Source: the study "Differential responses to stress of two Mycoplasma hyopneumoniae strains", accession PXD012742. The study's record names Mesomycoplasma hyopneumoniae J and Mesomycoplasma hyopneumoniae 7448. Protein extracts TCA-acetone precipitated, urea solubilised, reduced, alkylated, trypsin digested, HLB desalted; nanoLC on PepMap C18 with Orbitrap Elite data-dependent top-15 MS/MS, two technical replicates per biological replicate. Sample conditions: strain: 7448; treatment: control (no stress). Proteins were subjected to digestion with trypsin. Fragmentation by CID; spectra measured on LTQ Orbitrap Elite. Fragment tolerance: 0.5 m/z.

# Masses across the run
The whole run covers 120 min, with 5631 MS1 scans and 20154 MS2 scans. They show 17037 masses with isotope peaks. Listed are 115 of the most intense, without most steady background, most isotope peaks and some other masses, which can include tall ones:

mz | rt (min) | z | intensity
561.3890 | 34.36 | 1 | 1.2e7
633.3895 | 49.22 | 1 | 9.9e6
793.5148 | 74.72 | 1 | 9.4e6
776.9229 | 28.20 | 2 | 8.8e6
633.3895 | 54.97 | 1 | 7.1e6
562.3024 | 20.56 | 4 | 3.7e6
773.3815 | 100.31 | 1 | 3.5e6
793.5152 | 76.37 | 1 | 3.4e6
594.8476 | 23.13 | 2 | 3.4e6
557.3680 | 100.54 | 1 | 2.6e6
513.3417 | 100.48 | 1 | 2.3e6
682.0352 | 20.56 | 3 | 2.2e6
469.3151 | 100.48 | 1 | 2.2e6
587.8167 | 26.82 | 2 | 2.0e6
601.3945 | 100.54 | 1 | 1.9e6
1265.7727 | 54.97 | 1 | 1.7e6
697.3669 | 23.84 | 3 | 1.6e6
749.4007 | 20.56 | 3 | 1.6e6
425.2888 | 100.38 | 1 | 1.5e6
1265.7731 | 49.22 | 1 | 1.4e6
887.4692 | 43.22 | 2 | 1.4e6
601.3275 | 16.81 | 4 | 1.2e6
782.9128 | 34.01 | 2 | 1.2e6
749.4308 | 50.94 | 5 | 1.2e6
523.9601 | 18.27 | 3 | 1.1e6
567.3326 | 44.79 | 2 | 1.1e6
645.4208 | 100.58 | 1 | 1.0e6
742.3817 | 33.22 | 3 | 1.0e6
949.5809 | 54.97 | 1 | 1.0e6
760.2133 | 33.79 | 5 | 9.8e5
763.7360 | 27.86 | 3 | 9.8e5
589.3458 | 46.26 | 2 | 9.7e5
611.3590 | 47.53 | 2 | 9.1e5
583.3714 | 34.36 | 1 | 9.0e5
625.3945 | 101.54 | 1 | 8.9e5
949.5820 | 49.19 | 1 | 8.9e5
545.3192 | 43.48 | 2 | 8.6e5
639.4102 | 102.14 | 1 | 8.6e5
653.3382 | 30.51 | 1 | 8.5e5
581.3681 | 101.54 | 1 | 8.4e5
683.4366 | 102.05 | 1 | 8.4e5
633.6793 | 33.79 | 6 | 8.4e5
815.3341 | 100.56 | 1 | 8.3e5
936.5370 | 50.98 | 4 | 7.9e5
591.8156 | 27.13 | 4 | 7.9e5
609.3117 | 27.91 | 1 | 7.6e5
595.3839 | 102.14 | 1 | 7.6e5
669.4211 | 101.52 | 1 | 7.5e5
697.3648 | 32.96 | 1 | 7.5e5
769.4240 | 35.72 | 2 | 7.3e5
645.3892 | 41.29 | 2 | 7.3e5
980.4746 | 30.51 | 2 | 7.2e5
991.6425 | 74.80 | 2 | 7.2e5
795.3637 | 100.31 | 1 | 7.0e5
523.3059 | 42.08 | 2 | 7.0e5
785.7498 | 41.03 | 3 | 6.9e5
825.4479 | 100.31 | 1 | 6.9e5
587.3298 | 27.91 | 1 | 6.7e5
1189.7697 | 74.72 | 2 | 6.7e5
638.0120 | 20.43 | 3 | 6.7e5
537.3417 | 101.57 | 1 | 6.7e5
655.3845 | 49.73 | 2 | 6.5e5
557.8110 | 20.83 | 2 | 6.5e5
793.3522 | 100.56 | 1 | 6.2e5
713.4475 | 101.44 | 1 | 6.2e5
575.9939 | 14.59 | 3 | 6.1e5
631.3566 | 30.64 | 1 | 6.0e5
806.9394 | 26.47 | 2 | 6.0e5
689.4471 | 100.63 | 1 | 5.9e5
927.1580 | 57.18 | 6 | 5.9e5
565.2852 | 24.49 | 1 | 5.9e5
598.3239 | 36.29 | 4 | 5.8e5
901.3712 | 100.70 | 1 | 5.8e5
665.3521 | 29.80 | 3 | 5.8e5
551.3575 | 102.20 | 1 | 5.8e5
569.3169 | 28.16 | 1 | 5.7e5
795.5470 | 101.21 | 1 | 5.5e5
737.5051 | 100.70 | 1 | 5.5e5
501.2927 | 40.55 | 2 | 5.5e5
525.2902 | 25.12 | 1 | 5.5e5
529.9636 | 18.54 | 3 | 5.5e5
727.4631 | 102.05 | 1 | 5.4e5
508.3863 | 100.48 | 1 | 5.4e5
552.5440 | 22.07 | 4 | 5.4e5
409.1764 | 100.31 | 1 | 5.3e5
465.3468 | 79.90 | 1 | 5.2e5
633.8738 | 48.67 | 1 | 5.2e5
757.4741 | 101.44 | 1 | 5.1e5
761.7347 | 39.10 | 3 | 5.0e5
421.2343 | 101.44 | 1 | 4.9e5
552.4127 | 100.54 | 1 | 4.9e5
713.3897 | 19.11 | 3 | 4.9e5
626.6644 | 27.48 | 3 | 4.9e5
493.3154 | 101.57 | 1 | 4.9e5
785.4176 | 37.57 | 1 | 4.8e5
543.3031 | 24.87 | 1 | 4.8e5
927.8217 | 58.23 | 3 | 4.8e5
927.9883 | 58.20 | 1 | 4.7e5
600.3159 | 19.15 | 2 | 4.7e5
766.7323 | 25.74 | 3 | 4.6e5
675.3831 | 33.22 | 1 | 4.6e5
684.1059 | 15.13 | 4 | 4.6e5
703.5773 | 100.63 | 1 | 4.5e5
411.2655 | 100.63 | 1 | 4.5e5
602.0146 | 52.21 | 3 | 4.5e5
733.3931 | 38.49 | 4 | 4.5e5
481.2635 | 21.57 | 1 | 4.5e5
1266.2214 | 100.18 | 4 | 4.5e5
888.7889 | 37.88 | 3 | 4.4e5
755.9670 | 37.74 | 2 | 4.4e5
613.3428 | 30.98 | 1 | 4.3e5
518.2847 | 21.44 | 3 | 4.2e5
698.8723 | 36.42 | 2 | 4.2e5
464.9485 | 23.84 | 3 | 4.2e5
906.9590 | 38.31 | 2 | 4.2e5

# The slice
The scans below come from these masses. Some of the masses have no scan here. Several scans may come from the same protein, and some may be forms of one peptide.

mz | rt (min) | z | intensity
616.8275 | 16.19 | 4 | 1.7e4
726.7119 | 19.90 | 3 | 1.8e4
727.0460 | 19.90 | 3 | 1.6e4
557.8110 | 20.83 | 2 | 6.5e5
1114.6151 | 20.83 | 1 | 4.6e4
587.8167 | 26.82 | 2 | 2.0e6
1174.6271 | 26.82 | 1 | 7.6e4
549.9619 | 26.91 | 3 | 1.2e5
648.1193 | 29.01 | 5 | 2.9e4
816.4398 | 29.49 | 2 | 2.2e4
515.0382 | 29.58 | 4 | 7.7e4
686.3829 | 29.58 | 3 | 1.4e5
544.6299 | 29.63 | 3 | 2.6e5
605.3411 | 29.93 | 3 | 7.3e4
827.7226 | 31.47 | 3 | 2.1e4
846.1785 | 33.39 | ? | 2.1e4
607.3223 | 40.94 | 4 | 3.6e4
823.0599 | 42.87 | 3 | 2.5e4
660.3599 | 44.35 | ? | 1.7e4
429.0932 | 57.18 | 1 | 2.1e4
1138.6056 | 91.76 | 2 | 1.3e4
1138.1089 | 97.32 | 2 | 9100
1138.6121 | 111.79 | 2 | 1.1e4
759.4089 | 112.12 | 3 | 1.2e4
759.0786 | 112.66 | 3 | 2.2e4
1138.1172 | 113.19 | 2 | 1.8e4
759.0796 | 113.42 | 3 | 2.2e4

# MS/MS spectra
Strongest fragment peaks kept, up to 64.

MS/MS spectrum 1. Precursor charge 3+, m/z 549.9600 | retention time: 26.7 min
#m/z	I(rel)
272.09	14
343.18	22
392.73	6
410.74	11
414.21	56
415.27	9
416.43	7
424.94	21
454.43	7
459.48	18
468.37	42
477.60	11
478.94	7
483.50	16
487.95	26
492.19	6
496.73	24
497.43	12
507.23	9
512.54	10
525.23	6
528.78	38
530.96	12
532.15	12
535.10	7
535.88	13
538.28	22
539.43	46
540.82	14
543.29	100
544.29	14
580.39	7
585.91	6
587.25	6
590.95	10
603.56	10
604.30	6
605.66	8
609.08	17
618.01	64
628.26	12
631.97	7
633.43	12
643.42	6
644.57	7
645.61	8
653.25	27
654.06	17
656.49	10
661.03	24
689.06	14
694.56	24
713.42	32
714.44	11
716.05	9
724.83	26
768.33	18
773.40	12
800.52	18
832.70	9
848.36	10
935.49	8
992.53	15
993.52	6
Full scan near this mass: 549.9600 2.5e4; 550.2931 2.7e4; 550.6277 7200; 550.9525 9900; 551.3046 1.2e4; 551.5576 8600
Fragment ions: 272.09 [y2], 343.18 [y3], 414.21 [y4], 415.27 [y4 isotope], 424.94 [b7²⁺], 468.37 [b8²⁺], 487.95 [b9-H2O²⁺], 496.73 [b9²⁺], 525.23 [y5-H2O], 543.29 [y5], 544.29 [y5 isotope], 604.30 [b5-NH3], 618.01 [b11²⁺], 653.25 [b12²⁺], 656.49 [y6], 689.06 [b13²⁺], 694.56 [y13²⁺], 713.42 [y7], 714.44 [y7 isotope], 800.52 [y8], 848.36 [b7], 935.49 [b8], 992.53 [b9], 993.52 [b9 isotope]
Peptide: M[Oxidation]LGRFNLSGIEAAPR (0.99)

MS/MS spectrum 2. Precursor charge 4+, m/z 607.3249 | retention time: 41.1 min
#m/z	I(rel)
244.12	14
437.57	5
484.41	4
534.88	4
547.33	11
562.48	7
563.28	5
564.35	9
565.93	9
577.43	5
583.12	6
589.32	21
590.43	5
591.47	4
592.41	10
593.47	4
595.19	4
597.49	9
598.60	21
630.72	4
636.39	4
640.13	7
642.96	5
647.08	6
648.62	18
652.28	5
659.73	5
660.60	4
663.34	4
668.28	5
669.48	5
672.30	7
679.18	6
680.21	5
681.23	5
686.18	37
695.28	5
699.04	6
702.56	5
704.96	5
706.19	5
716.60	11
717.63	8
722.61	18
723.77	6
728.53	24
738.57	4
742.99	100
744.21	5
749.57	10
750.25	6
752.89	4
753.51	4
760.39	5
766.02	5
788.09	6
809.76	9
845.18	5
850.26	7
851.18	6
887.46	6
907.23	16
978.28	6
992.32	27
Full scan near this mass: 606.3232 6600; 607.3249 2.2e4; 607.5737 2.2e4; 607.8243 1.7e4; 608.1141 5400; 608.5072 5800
Fragment ions: 244.12 [y2], 484.41 [b5], 565.93 [y10²⁺], 592.41 [b11²⁺], 648.62 [y17³⁺ or b12²⁺], 686.18 [y18³⁺], 728.53 [b20³⁺], 742.99 [y20³⁺]
Peptide: AEGLINQLEKSITDQGEKIDPK (0.98)

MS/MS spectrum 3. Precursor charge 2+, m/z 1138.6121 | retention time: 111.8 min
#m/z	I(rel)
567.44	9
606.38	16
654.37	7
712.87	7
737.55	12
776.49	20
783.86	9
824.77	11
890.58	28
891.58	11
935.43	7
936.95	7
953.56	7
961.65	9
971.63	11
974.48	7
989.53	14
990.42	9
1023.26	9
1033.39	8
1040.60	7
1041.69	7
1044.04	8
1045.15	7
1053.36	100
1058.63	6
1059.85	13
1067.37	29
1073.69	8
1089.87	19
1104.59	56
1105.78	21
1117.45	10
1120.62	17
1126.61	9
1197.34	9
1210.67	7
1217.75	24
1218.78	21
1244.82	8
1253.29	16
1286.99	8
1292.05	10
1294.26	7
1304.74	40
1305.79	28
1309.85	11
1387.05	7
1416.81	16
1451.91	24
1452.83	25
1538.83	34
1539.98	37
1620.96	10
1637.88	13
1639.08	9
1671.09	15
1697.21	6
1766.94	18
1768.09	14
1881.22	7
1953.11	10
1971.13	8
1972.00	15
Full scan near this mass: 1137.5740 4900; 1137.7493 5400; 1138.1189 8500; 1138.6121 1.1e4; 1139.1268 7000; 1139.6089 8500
Fragment ions: 606.38 [y6], 737.55 [b7], 776.49 [y8], 890.58 [y9], 891.58 [y9 isotope], 953.56 [b9-H2O], 971.63 [b9 or y10-H2O], 989.53 [y10], 990.42 [y10 isotope], 1040.60 [b10-H2O], 1044.04 [y20-H2O²⁺], 1053.36 [y20²⁺], 1058.63 [b10], 1104.59 [y11], 1105.78 [y11 isotope], 1217.75 [y12], 1218.78 [y12 isotope], 1304.74 [y13], 1305.79 [y13 isotope], 1451.91 [y14], 1452.83 [y14 isotope], 1538.83 [y15], 1620.96 [y16-NH3], 1637.88 [y16], 1766.94 [y17], 1768.09 [y17 isotope], 1953.11 [b19-H2O], 1971.13 [b19]
Peptide: GLPQIEVSFSIDVNGITTVSAK with an M+1 precursor (0.70); or GLPQIEVSFSIDVN[Deamidated]GITTVSAK (0.10); or none of these (0.20)

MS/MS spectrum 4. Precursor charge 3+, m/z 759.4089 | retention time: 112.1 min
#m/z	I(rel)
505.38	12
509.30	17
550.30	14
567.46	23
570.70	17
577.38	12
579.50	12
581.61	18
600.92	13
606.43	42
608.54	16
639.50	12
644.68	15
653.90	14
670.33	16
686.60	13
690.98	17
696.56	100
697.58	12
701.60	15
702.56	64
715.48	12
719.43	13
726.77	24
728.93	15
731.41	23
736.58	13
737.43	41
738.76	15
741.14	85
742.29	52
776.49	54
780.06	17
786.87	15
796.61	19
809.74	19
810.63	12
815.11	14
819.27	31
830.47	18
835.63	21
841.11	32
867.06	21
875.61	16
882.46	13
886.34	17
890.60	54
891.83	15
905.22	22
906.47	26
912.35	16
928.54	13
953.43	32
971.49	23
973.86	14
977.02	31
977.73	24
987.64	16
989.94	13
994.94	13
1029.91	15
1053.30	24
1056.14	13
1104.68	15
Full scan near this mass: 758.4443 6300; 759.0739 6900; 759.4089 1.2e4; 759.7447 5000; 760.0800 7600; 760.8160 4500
Fragment ions: 505.38 [y5], 509.30 [b5], 606.43 [y6], 719.43 [y7], 726.77 [y14²⁺], 737.43 [b7], 776.49 [y8], 819.27 [y16²⁺], 835.63 [b16²⁺], 886.34 [b17²⁺], 890.60 [y9], 971.49 [b9 or y10-H2O], 977.02 [b19-H2O²⁺], 1029.91 [b20²⁺], 1053.30 [y20²⁺], 1104.68 [y11]
Peptide: GLPQIEVSFSIDVNGITTVSAK with an M+1 precursor (0.25); or GLPQIEVSFSIDVN[Deamidated]GITTVSAK (0.20); or GLPQ[Deamidated]IEVSFSIDVNGITTVSAK (0.05); or none of these (0.50)

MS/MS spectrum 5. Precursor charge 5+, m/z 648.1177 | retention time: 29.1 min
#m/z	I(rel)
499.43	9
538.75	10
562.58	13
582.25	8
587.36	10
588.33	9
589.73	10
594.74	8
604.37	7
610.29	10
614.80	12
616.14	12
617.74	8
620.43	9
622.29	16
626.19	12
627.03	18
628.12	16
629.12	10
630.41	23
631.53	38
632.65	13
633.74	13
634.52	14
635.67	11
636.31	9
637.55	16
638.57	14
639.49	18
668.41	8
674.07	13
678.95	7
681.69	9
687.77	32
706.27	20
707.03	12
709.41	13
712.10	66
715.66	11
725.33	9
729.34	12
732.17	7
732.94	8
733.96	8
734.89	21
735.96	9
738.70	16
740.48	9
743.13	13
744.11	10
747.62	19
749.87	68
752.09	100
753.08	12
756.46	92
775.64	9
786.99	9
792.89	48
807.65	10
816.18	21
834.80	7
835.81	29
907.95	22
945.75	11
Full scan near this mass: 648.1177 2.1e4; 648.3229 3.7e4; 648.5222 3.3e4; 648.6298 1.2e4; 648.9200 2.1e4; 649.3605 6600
Fragment ions: 604.37 [b6], 712.10 [y18³⁺], 749.87 [y19³⁺], 752.09 [y13²⁺], 792.89 [y20³⁺]
Peptide: NTSTLSEEEINKM[Oxidation]IQEAEENREADALKK (0.60); or none of these (0.40)

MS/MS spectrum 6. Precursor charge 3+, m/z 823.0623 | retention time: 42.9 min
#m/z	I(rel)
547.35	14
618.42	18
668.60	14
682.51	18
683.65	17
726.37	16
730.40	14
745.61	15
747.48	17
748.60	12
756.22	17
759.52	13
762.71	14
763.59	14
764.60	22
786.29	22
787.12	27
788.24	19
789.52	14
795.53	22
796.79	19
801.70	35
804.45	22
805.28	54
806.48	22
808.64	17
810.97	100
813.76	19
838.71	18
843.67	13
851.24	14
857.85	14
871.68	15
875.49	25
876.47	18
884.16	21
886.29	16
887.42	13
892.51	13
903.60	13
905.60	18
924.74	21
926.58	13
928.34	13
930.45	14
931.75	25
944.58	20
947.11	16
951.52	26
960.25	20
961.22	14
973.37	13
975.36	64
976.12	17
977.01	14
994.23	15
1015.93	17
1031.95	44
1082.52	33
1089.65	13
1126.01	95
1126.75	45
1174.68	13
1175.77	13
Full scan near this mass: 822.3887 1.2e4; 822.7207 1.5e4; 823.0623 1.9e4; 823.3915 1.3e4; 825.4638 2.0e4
Fragment ions: 547.35 [y4], 618.42 [y5], 747.48 [y6], 875.49 [y7], 973.37 [b9-H2O], 975.36 [y16²⁺], 1031.95 [y17²⁺], 1082.52 [y18²⁺], 1089.65 [b19²⁺], 1126.01 [y19²⁺]
Peptide: NTSTLSEEEIN[Deamidated]KMIQEAEENR with an M+1 precursor (0.35); or NTSTLSEEEINKMIQ[Deamidated]EAEENR with an M+1 precursor (0.10); or none of these (0.55)

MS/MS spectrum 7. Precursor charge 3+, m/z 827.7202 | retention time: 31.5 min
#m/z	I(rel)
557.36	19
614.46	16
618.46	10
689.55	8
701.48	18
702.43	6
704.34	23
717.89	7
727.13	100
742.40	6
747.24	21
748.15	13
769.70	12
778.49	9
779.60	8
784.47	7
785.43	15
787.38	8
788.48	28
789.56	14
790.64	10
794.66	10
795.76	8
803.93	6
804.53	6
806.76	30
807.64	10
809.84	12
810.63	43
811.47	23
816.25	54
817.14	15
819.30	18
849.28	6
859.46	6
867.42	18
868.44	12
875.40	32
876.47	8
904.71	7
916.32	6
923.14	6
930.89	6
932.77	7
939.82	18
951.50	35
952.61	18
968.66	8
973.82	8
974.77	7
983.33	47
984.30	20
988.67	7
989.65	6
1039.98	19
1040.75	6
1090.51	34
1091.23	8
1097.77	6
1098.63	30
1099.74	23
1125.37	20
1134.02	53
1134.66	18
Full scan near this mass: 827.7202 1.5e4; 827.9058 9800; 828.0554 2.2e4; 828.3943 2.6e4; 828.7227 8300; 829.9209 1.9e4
Fragment ions: 618.46 [y5], 689.55 [y11²⁺], 727.13 [y18³⁺], 747.24 [y6], 748.15 [y6 isotope], 803.93 [b14²⁺], 810.63 [y13²⁺], 875.40 [y7], 876.47 [y7 isotope], 939.82 [y15²⁺], 983.33 [y16²⁺], 1039.98 [y17²⁺], 1090.51 [y18²⁺], 1134.02 [y19²⁺]
Peptide: NTSTLSEEEINKM[Oxidation]IQEAEENR (0.99)

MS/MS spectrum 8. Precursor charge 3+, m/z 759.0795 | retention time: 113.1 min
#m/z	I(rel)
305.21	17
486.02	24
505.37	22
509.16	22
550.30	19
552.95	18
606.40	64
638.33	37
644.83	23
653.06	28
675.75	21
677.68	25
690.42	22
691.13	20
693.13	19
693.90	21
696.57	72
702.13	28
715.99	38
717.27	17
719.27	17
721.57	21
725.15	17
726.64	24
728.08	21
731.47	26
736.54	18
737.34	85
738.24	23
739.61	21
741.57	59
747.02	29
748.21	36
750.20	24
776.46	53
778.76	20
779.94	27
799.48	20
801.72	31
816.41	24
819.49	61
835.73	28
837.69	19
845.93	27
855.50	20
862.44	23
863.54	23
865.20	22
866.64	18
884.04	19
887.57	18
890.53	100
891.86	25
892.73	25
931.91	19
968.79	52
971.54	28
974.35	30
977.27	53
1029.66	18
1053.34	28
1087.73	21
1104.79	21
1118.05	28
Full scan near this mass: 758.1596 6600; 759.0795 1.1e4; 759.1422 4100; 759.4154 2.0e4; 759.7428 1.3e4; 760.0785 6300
Fragment ions: 305.21 [y3], 505.37 [y5], 552.95 [y11²⁺], 606.40 [y6], 638.33 [b6], 653.06 [y13²⁺], 726.64 [y14²⁺], 737.34 [b7], 738.24 [b7 isotope], 741.57 [b14-H2O²⁺], 776.46 [y8], 819.49 [y16²⁺], 835.73 [b16²⁺], 884.04 [y17²⁺], 890.53 [y9], 971.54 [b9], 977.27 [b19-H2O²⁺], 1029.66 [b20²⁺], 1053.34 [y20²⁺]
Peptide: GLPQIEVSFSIDVNGITTVSAK (0.99)

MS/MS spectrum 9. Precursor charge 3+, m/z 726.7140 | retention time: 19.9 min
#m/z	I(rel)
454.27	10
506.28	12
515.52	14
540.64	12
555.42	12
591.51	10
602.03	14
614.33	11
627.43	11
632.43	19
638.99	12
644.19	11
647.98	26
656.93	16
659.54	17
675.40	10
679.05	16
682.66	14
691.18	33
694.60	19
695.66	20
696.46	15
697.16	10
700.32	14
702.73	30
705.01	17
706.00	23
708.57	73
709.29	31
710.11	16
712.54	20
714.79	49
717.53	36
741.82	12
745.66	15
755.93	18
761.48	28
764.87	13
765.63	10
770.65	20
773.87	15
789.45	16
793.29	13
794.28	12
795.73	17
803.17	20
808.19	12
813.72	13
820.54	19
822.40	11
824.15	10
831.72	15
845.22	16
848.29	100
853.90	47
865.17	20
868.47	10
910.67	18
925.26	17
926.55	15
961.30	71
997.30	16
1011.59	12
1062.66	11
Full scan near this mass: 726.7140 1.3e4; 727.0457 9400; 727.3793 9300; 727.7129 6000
Fragment ions: 454.27 [b4-H2O], 515.52 [b9²⁺], 632.43 [y5], 709.29 [b13²⁺], 761.48 [y6], 773.87 [b14²⁺], 848.29 [y7], 853.90 [y15²⁺], 910.67 [y16²⁺], 961.30 [y17²⁺ or y8], 1062.66 [y9]
Peptide: EQTITIKNTSTLSEEEINK (0.99)

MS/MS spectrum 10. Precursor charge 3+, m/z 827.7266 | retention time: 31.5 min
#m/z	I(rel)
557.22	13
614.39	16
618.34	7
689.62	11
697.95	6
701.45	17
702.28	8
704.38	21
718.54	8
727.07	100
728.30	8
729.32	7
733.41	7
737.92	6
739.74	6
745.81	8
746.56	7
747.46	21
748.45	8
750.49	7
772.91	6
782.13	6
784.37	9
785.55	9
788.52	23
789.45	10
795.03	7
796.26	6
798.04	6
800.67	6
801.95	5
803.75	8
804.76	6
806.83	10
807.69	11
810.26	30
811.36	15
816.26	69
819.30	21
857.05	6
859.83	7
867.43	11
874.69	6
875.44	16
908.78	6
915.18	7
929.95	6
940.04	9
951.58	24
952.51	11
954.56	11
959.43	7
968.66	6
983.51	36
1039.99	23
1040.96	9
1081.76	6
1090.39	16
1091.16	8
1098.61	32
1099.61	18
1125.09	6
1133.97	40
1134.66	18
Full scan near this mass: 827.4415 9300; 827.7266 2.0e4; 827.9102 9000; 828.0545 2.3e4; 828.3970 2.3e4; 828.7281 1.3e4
The same precursor as scan 7 and at about the same time. The peaks in common include scan 7's b14²⁺, y5, y7, y11²⁺, y13²⁺, y18²⁺, y18³⁺ and y19²⁺.
Fragment ions: 618.34 [y5], 689.62 [y11²⁺], 727.07 [y18³⁺], 733.41 [b7], 747.46 [y6 or b13²⁺], 803.75 [b14²⁺], 810.26 [y13²⁺], 875.44 [y7], 1090.39 [y18²⁺], 1133.97 [y19²⁺]
Peptide: NTSTLSEEEINKM[Oxidation]IQEAEENR (0.90)

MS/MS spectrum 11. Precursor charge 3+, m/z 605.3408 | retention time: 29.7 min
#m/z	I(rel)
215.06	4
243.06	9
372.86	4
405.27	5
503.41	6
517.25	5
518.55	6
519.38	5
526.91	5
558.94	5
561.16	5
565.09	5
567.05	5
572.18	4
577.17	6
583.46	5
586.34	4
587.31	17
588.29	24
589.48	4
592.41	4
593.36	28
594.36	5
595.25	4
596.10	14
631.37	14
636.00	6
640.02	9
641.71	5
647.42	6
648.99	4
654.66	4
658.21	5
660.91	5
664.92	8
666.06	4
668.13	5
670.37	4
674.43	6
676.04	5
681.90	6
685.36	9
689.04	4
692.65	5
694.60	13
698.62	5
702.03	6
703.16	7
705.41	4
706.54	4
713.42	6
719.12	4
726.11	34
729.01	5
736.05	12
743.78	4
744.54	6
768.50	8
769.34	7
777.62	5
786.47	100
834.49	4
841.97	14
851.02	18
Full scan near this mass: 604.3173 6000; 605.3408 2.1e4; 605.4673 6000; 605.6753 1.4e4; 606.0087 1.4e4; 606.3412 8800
Fragment ions: 243.06 [b2], 517.25 [y4], 631.37 [y5], 685.36 [y12²⁺], 736.05 [y13²⁺], 744.54 [y6], 786.47 [y14²⁺], 841.97 [y15-H2O²⁺], 851.02 [y15²⁺]
Peptide: IETTVRAEGLINQLEK (0.99)

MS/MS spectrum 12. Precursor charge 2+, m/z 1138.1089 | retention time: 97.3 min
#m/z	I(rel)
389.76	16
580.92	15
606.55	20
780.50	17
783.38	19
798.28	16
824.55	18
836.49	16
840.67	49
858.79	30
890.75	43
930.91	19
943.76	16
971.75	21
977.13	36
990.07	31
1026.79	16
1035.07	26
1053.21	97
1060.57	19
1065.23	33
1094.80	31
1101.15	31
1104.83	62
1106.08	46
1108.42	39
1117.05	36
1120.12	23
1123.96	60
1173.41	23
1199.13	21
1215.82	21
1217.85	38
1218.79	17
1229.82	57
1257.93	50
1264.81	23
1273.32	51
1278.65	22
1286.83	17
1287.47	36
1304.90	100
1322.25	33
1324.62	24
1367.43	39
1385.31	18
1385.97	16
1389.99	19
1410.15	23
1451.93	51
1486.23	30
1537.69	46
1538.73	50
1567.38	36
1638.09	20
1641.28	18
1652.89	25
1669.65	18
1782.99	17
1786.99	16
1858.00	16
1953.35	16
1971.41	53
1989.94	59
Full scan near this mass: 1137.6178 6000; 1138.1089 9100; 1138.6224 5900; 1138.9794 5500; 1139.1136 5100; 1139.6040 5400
The same neutral mass as scan 8, at another charge, but 16 min earlier. The peaks in common include scan 8's b9, y6, y9 and y20²⁺.
Fragment ions: 606.55 [y6], 824.55 [b8], 890.75 [y9], 943.76 [a9], 971.75 [b9], 1053.21 [y20²⁺], 1104.83 [y11], 1217.85 [y12], 1218.79 [y12 isotope], 1286.83 [b12], 1304.90 [y13], 1385.97 [b13], 1451.93 [y14], 1538.73 [y15], 1638.09 [y16], 1652.89 [b16-NH3], 1953.35 [b19-H2O], 1971.41 [b19]
Peptide: GLPQIEVSFSIDVNGITTVSAK (0.99)

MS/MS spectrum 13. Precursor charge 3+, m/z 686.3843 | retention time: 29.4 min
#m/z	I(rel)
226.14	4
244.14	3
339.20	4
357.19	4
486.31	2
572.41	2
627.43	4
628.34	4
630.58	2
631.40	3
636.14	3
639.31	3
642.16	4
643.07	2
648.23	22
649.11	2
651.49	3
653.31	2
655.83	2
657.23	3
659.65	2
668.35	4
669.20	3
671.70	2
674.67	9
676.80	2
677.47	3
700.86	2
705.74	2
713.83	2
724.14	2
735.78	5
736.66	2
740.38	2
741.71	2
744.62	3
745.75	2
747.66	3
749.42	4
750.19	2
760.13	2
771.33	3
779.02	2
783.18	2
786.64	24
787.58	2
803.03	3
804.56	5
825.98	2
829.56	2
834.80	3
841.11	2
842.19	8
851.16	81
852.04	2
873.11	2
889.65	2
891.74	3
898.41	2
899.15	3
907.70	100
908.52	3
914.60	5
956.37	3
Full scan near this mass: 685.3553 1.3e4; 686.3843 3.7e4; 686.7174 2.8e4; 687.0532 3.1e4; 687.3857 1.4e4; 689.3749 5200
Compared with scan 11, the neutral mass is about 243.13 Da heavier. Shared peaks include that scan's y5, y14²⁺ and y15²⁺. Shifted by that mass: scan 11's b2 to 486.31 (b4 here).
Fragment ions: 226.14 [b2-H2O], 244.14 [b2], 357.19 [b3], 486.31 [b4], 631.40 [y5], 636.14 [y11²⁺], 648.23 [y17³⁺ or b12-H2O²⁺], 786.64 [y14²⁺], 851.16 [y15²⁺], 907.70 [y16²⁺], 914.60 [y8]
Peptide: DKIETTVRAEGLINQLEK (0.99)

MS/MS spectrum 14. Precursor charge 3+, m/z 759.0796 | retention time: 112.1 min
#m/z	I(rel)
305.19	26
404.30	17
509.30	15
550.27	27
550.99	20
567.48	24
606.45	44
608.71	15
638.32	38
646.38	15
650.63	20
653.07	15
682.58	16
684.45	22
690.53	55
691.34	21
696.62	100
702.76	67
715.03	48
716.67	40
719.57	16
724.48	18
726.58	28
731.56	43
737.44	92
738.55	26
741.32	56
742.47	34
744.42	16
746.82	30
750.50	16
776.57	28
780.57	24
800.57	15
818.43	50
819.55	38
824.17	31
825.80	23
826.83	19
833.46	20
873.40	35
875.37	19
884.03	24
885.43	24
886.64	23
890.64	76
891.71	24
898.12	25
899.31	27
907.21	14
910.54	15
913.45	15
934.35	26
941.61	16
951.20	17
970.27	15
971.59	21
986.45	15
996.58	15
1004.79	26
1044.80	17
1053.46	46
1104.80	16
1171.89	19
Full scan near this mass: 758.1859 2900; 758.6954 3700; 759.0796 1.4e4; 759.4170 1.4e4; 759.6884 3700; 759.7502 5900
The same precursor as scan 8. Recurring here: scan 8's y3, y6, y8, y9, y13²⁺, y14²⁺, y17²⁺ and y20²⁺.
Fragment ions: 305.19 [y3], 404.30 [y4], 509.30 [b5], 606.45 [y6], 638.32 [b6], 653.07 [y13²⁺], 684.45 [b13-H2O²⁺], 719.57 [y7], 726.58 [y14²⁺], 737.44 [b7], 738.55 [b7 isotope], 741.32 [b14-H2O²⁺], 750.50 [b14²⁺], 776.57 [y8], 884.03 [y17²⁺], 890.64 [y9], 891.71 [y9 isotope], 971.59 [b9 or y10-H2O], 1004.79 [y19²⁺], 1053.46 [y20²⁺], 1104.80 [y11]
Peptide: GLPQIEVSFSIDVNGITTVSAK (0.99)

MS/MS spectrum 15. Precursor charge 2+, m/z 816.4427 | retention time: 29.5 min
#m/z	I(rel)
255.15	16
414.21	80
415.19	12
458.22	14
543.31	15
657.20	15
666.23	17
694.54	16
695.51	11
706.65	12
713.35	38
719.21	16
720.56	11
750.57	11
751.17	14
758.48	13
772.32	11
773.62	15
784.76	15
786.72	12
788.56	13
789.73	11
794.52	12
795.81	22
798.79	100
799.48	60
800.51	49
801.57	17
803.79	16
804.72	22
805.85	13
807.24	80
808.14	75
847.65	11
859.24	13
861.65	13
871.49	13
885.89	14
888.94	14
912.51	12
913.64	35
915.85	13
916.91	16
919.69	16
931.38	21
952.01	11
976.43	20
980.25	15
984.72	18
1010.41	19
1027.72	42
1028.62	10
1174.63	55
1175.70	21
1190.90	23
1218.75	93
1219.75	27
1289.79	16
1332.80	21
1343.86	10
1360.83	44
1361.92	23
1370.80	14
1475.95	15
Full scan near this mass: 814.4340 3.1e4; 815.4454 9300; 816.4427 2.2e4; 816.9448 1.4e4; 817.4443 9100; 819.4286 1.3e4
Against scan 1, this peptide measures about 15.99 Da lighter. Recurring here: scan 1's y4, y5, y7, y8 and y13²⁺. Shifted by that mass: scan 1's b8 to 919.69, b9 to 976.43.
Fragment ions: 255.15 [y2-NH3], 414.21 [y4], 415.19 [y4 isotope], 458.22 [b4], 543.31 [y5], 666.23 [y12²⁺], 694.54 [y13²⁺], 713.35 [y7], 719.21 [b6], 751.17 [y14²⁺], 800.51 [y8], 801.57 [y8 isotope], 807.24 [prec-H2O²⁺], 913.64 [y9], 919.69 [b8], 976.43 [b9], 1027.72 [y10], 1028.62 [y10 isotope], 1174.63 [y11], 1175.70 [y11 isotope], 1218.75 [b11], 1219.75 [b11 isotope], 1289.79 [b12], 1343.86 [b13-NH3], 1360.83 [b13], 1361.92 [b13 isotope], 1370.80 [y13-NH3]
Peptide: MLGRFNLSGIEAAPR (0.99)

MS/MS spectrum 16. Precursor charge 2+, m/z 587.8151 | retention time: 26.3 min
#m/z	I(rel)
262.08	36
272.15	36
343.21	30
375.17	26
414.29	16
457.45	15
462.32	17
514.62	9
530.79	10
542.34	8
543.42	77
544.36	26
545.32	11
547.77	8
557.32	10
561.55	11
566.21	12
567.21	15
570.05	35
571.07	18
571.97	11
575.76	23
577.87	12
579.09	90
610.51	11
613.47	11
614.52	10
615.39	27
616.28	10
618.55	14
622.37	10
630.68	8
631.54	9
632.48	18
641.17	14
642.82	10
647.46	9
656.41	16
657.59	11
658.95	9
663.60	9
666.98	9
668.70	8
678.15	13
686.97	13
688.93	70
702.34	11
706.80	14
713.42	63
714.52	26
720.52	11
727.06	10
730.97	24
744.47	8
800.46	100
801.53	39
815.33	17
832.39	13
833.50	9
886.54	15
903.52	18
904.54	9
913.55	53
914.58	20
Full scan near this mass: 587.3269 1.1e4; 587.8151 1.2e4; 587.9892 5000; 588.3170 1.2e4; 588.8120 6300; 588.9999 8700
Compared with scan 15, this peptide measures about 457.26 Da lighter. Shared peaks include scan 15's y4, y5, y7, y8 and y9. Shifted by that mass: that scan's b6 to 262.08 (b2 here), b8 to 462.32 (b4 here), b12 to 832.39 (b8 here), b13 to 903.52 (b9 here).
Fragment ions: 262.08 [b2], 272.15 [y2 or y5²⁺], 343.21 [y3], 375.17 [b3], 414.29 [y4], 457.45 [y9²⁺], 462.32 [b4], 543.42 [y5], 544.36 [y5 isotope], 579.09 [prec-H2O²⁺], 615.39 [b6-NH3], 616.28 [b6-NH3 isotope], 632.48 [b6], 656.41 [y6], 713.42 [y7], 714.52 [y7 isotope], 800.46 [y8], 801.53 [y8 isotope], 832.39 [b8], 833.50 [b8 isotope], 903.52 [b9], 904.54 [b9 isotope], 913.55 [y9], 914.58 [y9 isotope]
Peptide: FNLSGIEAAPR (0.99)

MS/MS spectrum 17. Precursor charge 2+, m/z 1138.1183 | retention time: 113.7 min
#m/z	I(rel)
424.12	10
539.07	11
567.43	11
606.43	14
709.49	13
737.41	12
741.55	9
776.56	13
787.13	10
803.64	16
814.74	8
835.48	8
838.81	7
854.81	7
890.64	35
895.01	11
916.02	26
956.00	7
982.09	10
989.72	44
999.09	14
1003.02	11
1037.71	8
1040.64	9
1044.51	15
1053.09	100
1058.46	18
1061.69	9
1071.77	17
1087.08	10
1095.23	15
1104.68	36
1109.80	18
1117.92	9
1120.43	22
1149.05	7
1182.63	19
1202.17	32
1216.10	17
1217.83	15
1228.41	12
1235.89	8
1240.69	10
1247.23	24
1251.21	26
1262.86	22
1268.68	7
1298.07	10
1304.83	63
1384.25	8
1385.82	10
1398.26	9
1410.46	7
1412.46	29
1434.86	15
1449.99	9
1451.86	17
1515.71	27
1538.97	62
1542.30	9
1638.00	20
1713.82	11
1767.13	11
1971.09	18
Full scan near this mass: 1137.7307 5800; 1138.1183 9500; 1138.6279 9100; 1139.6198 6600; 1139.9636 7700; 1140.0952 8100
Same neutral mass as scan 14, at another charge, but 2 min later. Shared peaks include scan 14's b7, y6, y8, y9, y11 and y20²⁺.
Fragment ions: 606.43 [y6], 709.49 [a7], 737.41 [b7], 776.56 [y8], 890.64 [y9], 989.72 [y10], 1040.64 [b10-H2O], 1053.09 [y20²⁺], 1104.68 [y11], 1109.80 [y21²⁺], 1217.83 [y12], 1268.68 [b12-H2O], 1304.83 [y13], 1385.82 [b13], 1434.86 [y14-NH3], 1451.86 [y14], 1538.97 [y15], 1638.00 [y16], 1767.13 [y17], 1971.09 [b19]
Peptide: GLPQIEVSFSIDVNGITTVSAK (0.99)

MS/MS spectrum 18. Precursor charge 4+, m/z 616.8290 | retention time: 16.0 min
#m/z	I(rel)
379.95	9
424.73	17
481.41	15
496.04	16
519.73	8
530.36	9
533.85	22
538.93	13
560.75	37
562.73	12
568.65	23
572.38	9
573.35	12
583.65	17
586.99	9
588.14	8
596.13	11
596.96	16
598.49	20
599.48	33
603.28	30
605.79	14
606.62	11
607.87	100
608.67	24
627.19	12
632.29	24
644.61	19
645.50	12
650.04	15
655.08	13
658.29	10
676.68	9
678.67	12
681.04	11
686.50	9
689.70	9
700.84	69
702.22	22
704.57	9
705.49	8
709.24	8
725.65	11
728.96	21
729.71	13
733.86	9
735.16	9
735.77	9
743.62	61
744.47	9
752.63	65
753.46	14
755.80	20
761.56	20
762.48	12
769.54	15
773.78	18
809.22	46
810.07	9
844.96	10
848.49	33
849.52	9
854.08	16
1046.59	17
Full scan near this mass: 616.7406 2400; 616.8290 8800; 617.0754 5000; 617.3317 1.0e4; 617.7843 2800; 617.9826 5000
Against scan 9, this peptide measures about 286.17 Da heavier. The peaks in common include scan 9's y5, y6, y7 and y15²⁺.
Fragment ions: 379.95 [b7²⁺], 607.87 [b11²⁺], 632.29 [y5], 702.22 [b13²⁺], 743.62 [b14-H2O²⁺], 752.63 [b14²⁺], 761.56 [y6], 762.48 [y6 isotope], 809.22 [b15²⁺], 848.49 [y7], 849.52 [y7 isotope], 854.08 [y15²⁺]
Peptide: TGKEQTITIKNTSTLSEEEINK (0.99)

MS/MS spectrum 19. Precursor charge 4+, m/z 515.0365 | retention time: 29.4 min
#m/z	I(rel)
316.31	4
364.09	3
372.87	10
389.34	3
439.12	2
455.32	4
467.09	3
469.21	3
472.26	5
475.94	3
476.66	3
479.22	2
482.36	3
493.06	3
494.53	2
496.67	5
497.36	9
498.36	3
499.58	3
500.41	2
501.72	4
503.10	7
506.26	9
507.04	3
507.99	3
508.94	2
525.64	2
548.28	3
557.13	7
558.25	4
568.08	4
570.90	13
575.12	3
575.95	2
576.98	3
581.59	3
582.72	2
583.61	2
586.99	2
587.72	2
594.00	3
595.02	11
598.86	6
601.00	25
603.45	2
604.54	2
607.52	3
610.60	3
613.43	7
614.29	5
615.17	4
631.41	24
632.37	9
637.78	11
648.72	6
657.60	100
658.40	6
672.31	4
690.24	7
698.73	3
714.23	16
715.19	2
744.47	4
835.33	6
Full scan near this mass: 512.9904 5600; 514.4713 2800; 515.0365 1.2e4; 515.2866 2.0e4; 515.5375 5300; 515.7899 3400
Fragment ions: 372.87 [y6²⁺], 595.02 [b16³⁺], 601.00 [b11²⁺], 631.41 [y5], 632.37 [y5 isotope], 637.78 [b17³⁺], 657.60 [b12²⁺], 714.23 [b13²⁺], 744.47 [y6]
Peptide: DKIETTVRAEGLINQLEK (0.99)

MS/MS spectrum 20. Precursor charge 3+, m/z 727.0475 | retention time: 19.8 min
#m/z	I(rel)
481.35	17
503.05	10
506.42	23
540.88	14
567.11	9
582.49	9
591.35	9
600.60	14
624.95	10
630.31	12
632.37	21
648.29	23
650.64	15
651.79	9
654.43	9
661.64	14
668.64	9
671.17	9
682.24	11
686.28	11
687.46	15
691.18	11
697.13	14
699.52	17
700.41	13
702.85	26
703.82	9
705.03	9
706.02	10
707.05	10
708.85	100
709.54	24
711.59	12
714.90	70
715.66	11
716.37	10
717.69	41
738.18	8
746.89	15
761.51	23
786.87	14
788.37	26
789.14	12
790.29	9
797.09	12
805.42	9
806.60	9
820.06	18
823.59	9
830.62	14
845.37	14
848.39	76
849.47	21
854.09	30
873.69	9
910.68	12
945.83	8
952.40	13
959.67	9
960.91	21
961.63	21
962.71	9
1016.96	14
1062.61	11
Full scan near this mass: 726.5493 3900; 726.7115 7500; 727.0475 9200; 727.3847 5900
Fragment ions: 632.37 [y5], 709.54 [b13²⁺], 746.89 [y13²⁺], 761.51 [y6], 848.39 [y7], 849.47 [y7 isotope], 854.09 [y15²⁺], 910.68 [y16²⁺ or b8-H2O], 959.67 [b17²⁺], 961.63 [y8], 962.71 [y8 isotope], 1062.61 [y9]
Peptide: EQTITIKNTSTLSEEEINK with an M+1 precursor (0.98)

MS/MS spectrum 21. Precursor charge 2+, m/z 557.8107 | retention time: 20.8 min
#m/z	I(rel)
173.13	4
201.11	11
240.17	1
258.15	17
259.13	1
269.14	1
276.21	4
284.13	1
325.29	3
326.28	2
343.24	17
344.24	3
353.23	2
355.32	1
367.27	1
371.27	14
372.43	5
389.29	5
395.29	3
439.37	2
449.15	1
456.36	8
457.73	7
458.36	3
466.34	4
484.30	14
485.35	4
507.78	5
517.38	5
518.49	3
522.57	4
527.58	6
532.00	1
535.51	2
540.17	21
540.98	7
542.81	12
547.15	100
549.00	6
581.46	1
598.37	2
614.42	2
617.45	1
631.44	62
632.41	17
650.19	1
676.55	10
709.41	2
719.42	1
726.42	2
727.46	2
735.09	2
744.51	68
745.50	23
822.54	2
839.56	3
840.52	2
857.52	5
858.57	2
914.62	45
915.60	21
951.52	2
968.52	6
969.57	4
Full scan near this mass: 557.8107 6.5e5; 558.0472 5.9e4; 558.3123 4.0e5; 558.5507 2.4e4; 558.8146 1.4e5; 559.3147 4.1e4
Against scan 11, the neutral mass is about 699.39 Da lighter. Recurring here: that scan's y4, y5 and y6.
Fragment ions: 173.13 [a2], 201.11 [b2], 258.15 [b3], 276.21 [y2], 343.24 [a4], 371.27 [b4], 372.43 [b4 isotope], 389.29 [y3], 456.36 [a5], 457.73 [y8²⁺], 466.34 [b5-H2O], 484.30 [b5], 485.35 [b5 isotope], 517.38 [y4], 522.57 [y9²⁺], 549.00 [prec-H2O²⁺], 598.37 [b6], 631.44 [y5], 632.41 [y5 isotope], 744.51 [y6], 745.50 [y6 isotope], 822.54 [b8-NH3], 857.52 [y7], 858.57 [y7 isotope], 914.62 [y8], 915.60 [y8 isotope], 968.52 [b9], 969.57 [b9 isotope]
Peptide: AEGLINQLEK (0.99)

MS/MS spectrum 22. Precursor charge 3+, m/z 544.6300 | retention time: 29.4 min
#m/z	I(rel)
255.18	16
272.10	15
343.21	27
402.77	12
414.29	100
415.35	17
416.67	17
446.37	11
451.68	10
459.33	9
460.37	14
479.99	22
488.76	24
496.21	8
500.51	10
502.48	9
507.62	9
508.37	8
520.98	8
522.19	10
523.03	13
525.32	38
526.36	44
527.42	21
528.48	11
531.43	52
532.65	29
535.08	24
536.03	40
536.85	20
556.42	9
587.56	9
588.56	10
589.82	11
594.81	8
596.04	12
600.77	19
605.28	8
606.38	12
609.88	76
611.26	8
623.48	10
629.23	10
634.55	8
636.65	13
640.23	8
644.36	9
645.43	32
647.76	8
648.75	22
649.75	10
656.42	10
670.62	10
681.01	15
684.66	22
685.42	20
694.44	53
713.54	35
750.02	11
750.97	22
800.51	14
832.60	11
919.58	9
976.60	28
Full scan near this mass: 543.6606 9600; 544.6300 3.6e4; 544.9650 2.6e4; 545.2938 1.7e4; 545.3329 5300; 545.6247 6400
The same neutral mass as scan 15, at another charge and at about the same time. The peaks in common include that scan's b8, b9, y4, y7, y8, y13²⁺ and y14²⁺.
Fragment ions: 255.18 [y2-NH3], 272.10 [y2], 343.21 [y3], 414.29 [y4], 415.35 [y4 isotope], 460.37 [b8²⁺], 488.76 [b9²⁺], 526.36 [y5-NH3], 527.42 [y5-NH3 isotope], 605.28 [b5], 609.88 [b11²⁺], 645.43 [b12²⁺], 656.42 [y6], 681.01 [b13²⁺], 694.44 [y13²⁺], 713.54 [y7], 750.97 [y14²⁺], 800.51 [y8], 832.60 [b7], 919.58 [b8], 976.60 [b9]
Peptide: MLGRFNLSGIEAAPR (0.99)

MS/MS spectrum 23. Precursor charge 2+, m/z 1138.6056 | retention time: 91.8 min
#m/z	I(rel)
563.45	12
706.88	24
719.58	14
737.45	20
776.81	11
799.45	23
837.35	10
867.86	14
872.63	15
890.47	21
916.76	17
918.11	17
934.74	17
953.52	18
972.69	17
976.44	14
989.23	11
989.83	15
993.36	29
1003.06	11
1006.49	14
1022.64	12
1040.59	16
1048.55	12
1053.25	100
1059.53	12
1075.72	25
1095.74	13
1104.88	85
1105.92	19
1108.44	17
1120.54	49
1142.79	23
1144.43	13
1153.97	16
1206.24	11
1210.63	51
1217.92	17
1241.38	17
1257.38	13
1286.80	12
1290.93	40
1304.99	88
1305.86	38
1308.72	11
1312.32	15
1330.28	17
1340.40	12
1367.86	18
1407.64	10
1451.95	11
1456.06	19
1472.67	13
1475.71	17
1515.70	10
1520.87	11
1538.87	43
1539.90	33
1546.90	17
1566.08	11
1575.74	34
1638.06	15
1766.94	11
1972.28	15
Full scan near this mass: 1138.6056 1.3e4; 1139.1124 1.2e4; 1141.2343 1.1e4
Fragment ions: 719.58 [y7 or b7-H2O], 737.45 [b7], 776.81 [y8], 872.63 [y9-H2O], 890.47 [y9], 953.52 [b9-H2O], 972.69 [y10-NH3], 989.83 [y10], 1040.59 [b10-H2O], 1053.25 [y20²⁺], 1104.88 [y11], 1105.92 [y11 isotope], 1217.92 [y12], 1286.80 [b12], 1304.99 [y13], 1305.86 [y13 isotope], 1367.86 [b13-H2O], 1451.95 [y14], 1520.87 [y15-H2O], 1538.87 [y15], 1539.90 [y15 isotope], 1638.06 [y16], 1766.94 [y17]
Peptide: GLPQIEVSFSIDVNGITTVSAK with an M+1 precursor (0.65); or none of these (0.35)

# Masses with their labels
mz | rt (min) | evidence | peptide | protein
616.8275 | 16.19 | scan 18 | TGKEQTITIKNTSTLSEEEINK | dnaK
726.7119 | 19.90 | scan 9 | EQTITIKNTSTLSEEEINK | dnaK
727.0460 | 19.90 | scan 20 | EQTITIKNTSTLSEEEINK with an M+1 precursor | dnaK
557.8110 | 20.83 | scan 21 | AEGLINQLEK | dnaK
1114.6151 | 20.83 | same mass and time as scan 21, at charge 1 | AEGLINQLEK | dnaK
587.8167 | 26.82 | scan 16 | FNLSGIEAAPR | dnaK
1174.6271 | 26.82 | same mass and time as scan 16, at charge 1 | FNLSGIEAAPR | dnaK
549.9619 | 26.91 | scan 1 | M[Oxidation]LGRFNLSGIEAAPR | dnaK
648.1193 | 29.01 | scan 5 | NTSTLSEEEINKM[Oxidation]IQEAEENREADALKK (uncertain) | dnaK, if the peptide is right
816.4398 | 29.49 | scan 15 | MLGRFNLSGIEAAPR | dnaK
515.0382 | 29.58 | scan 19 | DKIETTVRAEGLINQLEK | dnaK
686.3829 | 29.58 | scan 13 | DKIETTVRAEGLINQLEK | dnaK
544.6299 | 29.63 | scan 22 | MLGRFNLSGIEAAPR | dnaK
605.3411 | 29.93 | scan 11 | IETTVRAEGLINQLEK | dnaK
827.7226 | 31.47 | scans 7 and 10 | NTSTLSEEEINKM[Oxidation]IQEAEENR | dnaK
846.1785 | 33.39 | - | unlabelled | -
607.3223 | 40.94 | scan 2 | AEGLINQLEKSITDQGEKIDPK | dnaK
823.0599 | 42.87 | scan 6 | NTSTLSEEEIN[Deamidated]KMIQEAEENR with an M+1 precursor (only a guess) | dnaK, if the peptide is right
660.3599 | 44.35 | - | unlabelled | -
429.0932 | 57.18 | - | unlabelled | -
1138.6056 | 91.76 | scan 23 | GLPQIEVSFSIDVNGITTVSAK with an M+1 precursor (uncertain) | dnaK, if the peptide is right
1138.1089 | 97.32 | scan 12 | GLPQIEVSFSIDVNGITTVSAK | dnaK
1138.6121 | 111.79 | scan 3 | GLPQIEVSFSIDVNGITTVSAK with an M+1 precursor (uncertain) | dnaK, if the peptide is right
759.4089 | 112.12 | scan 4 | GLPQIEVSFSIDVNGITTVSAK with an M+1 precursor (only a guess) | dnaK, if the peptide is right
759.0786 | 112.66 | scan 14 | GLPQIEVSFSIDVNGITTVSAK | dnaK
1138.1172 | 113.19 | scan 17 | GLPQIEVSFSIDVNGITTVSAK | dnaK
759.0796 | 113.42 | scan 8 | GLPQIEVSFSIDVNGITTVSAK | dnaK

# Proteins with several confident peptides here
- Scans 1, 2, 7, 8, 9, 10, 11, 12, 13, 14, 15, 16, 17, 18, 19, 20, 21 and 22: 10 peptides of Chaperone protein DnaK (dnaK, Q4A8U5). These scans cover residues 425-461, 465-495 and 503-532 of its 600 residues. Scans 3, 4, 5, 6 and 23 may belong here too.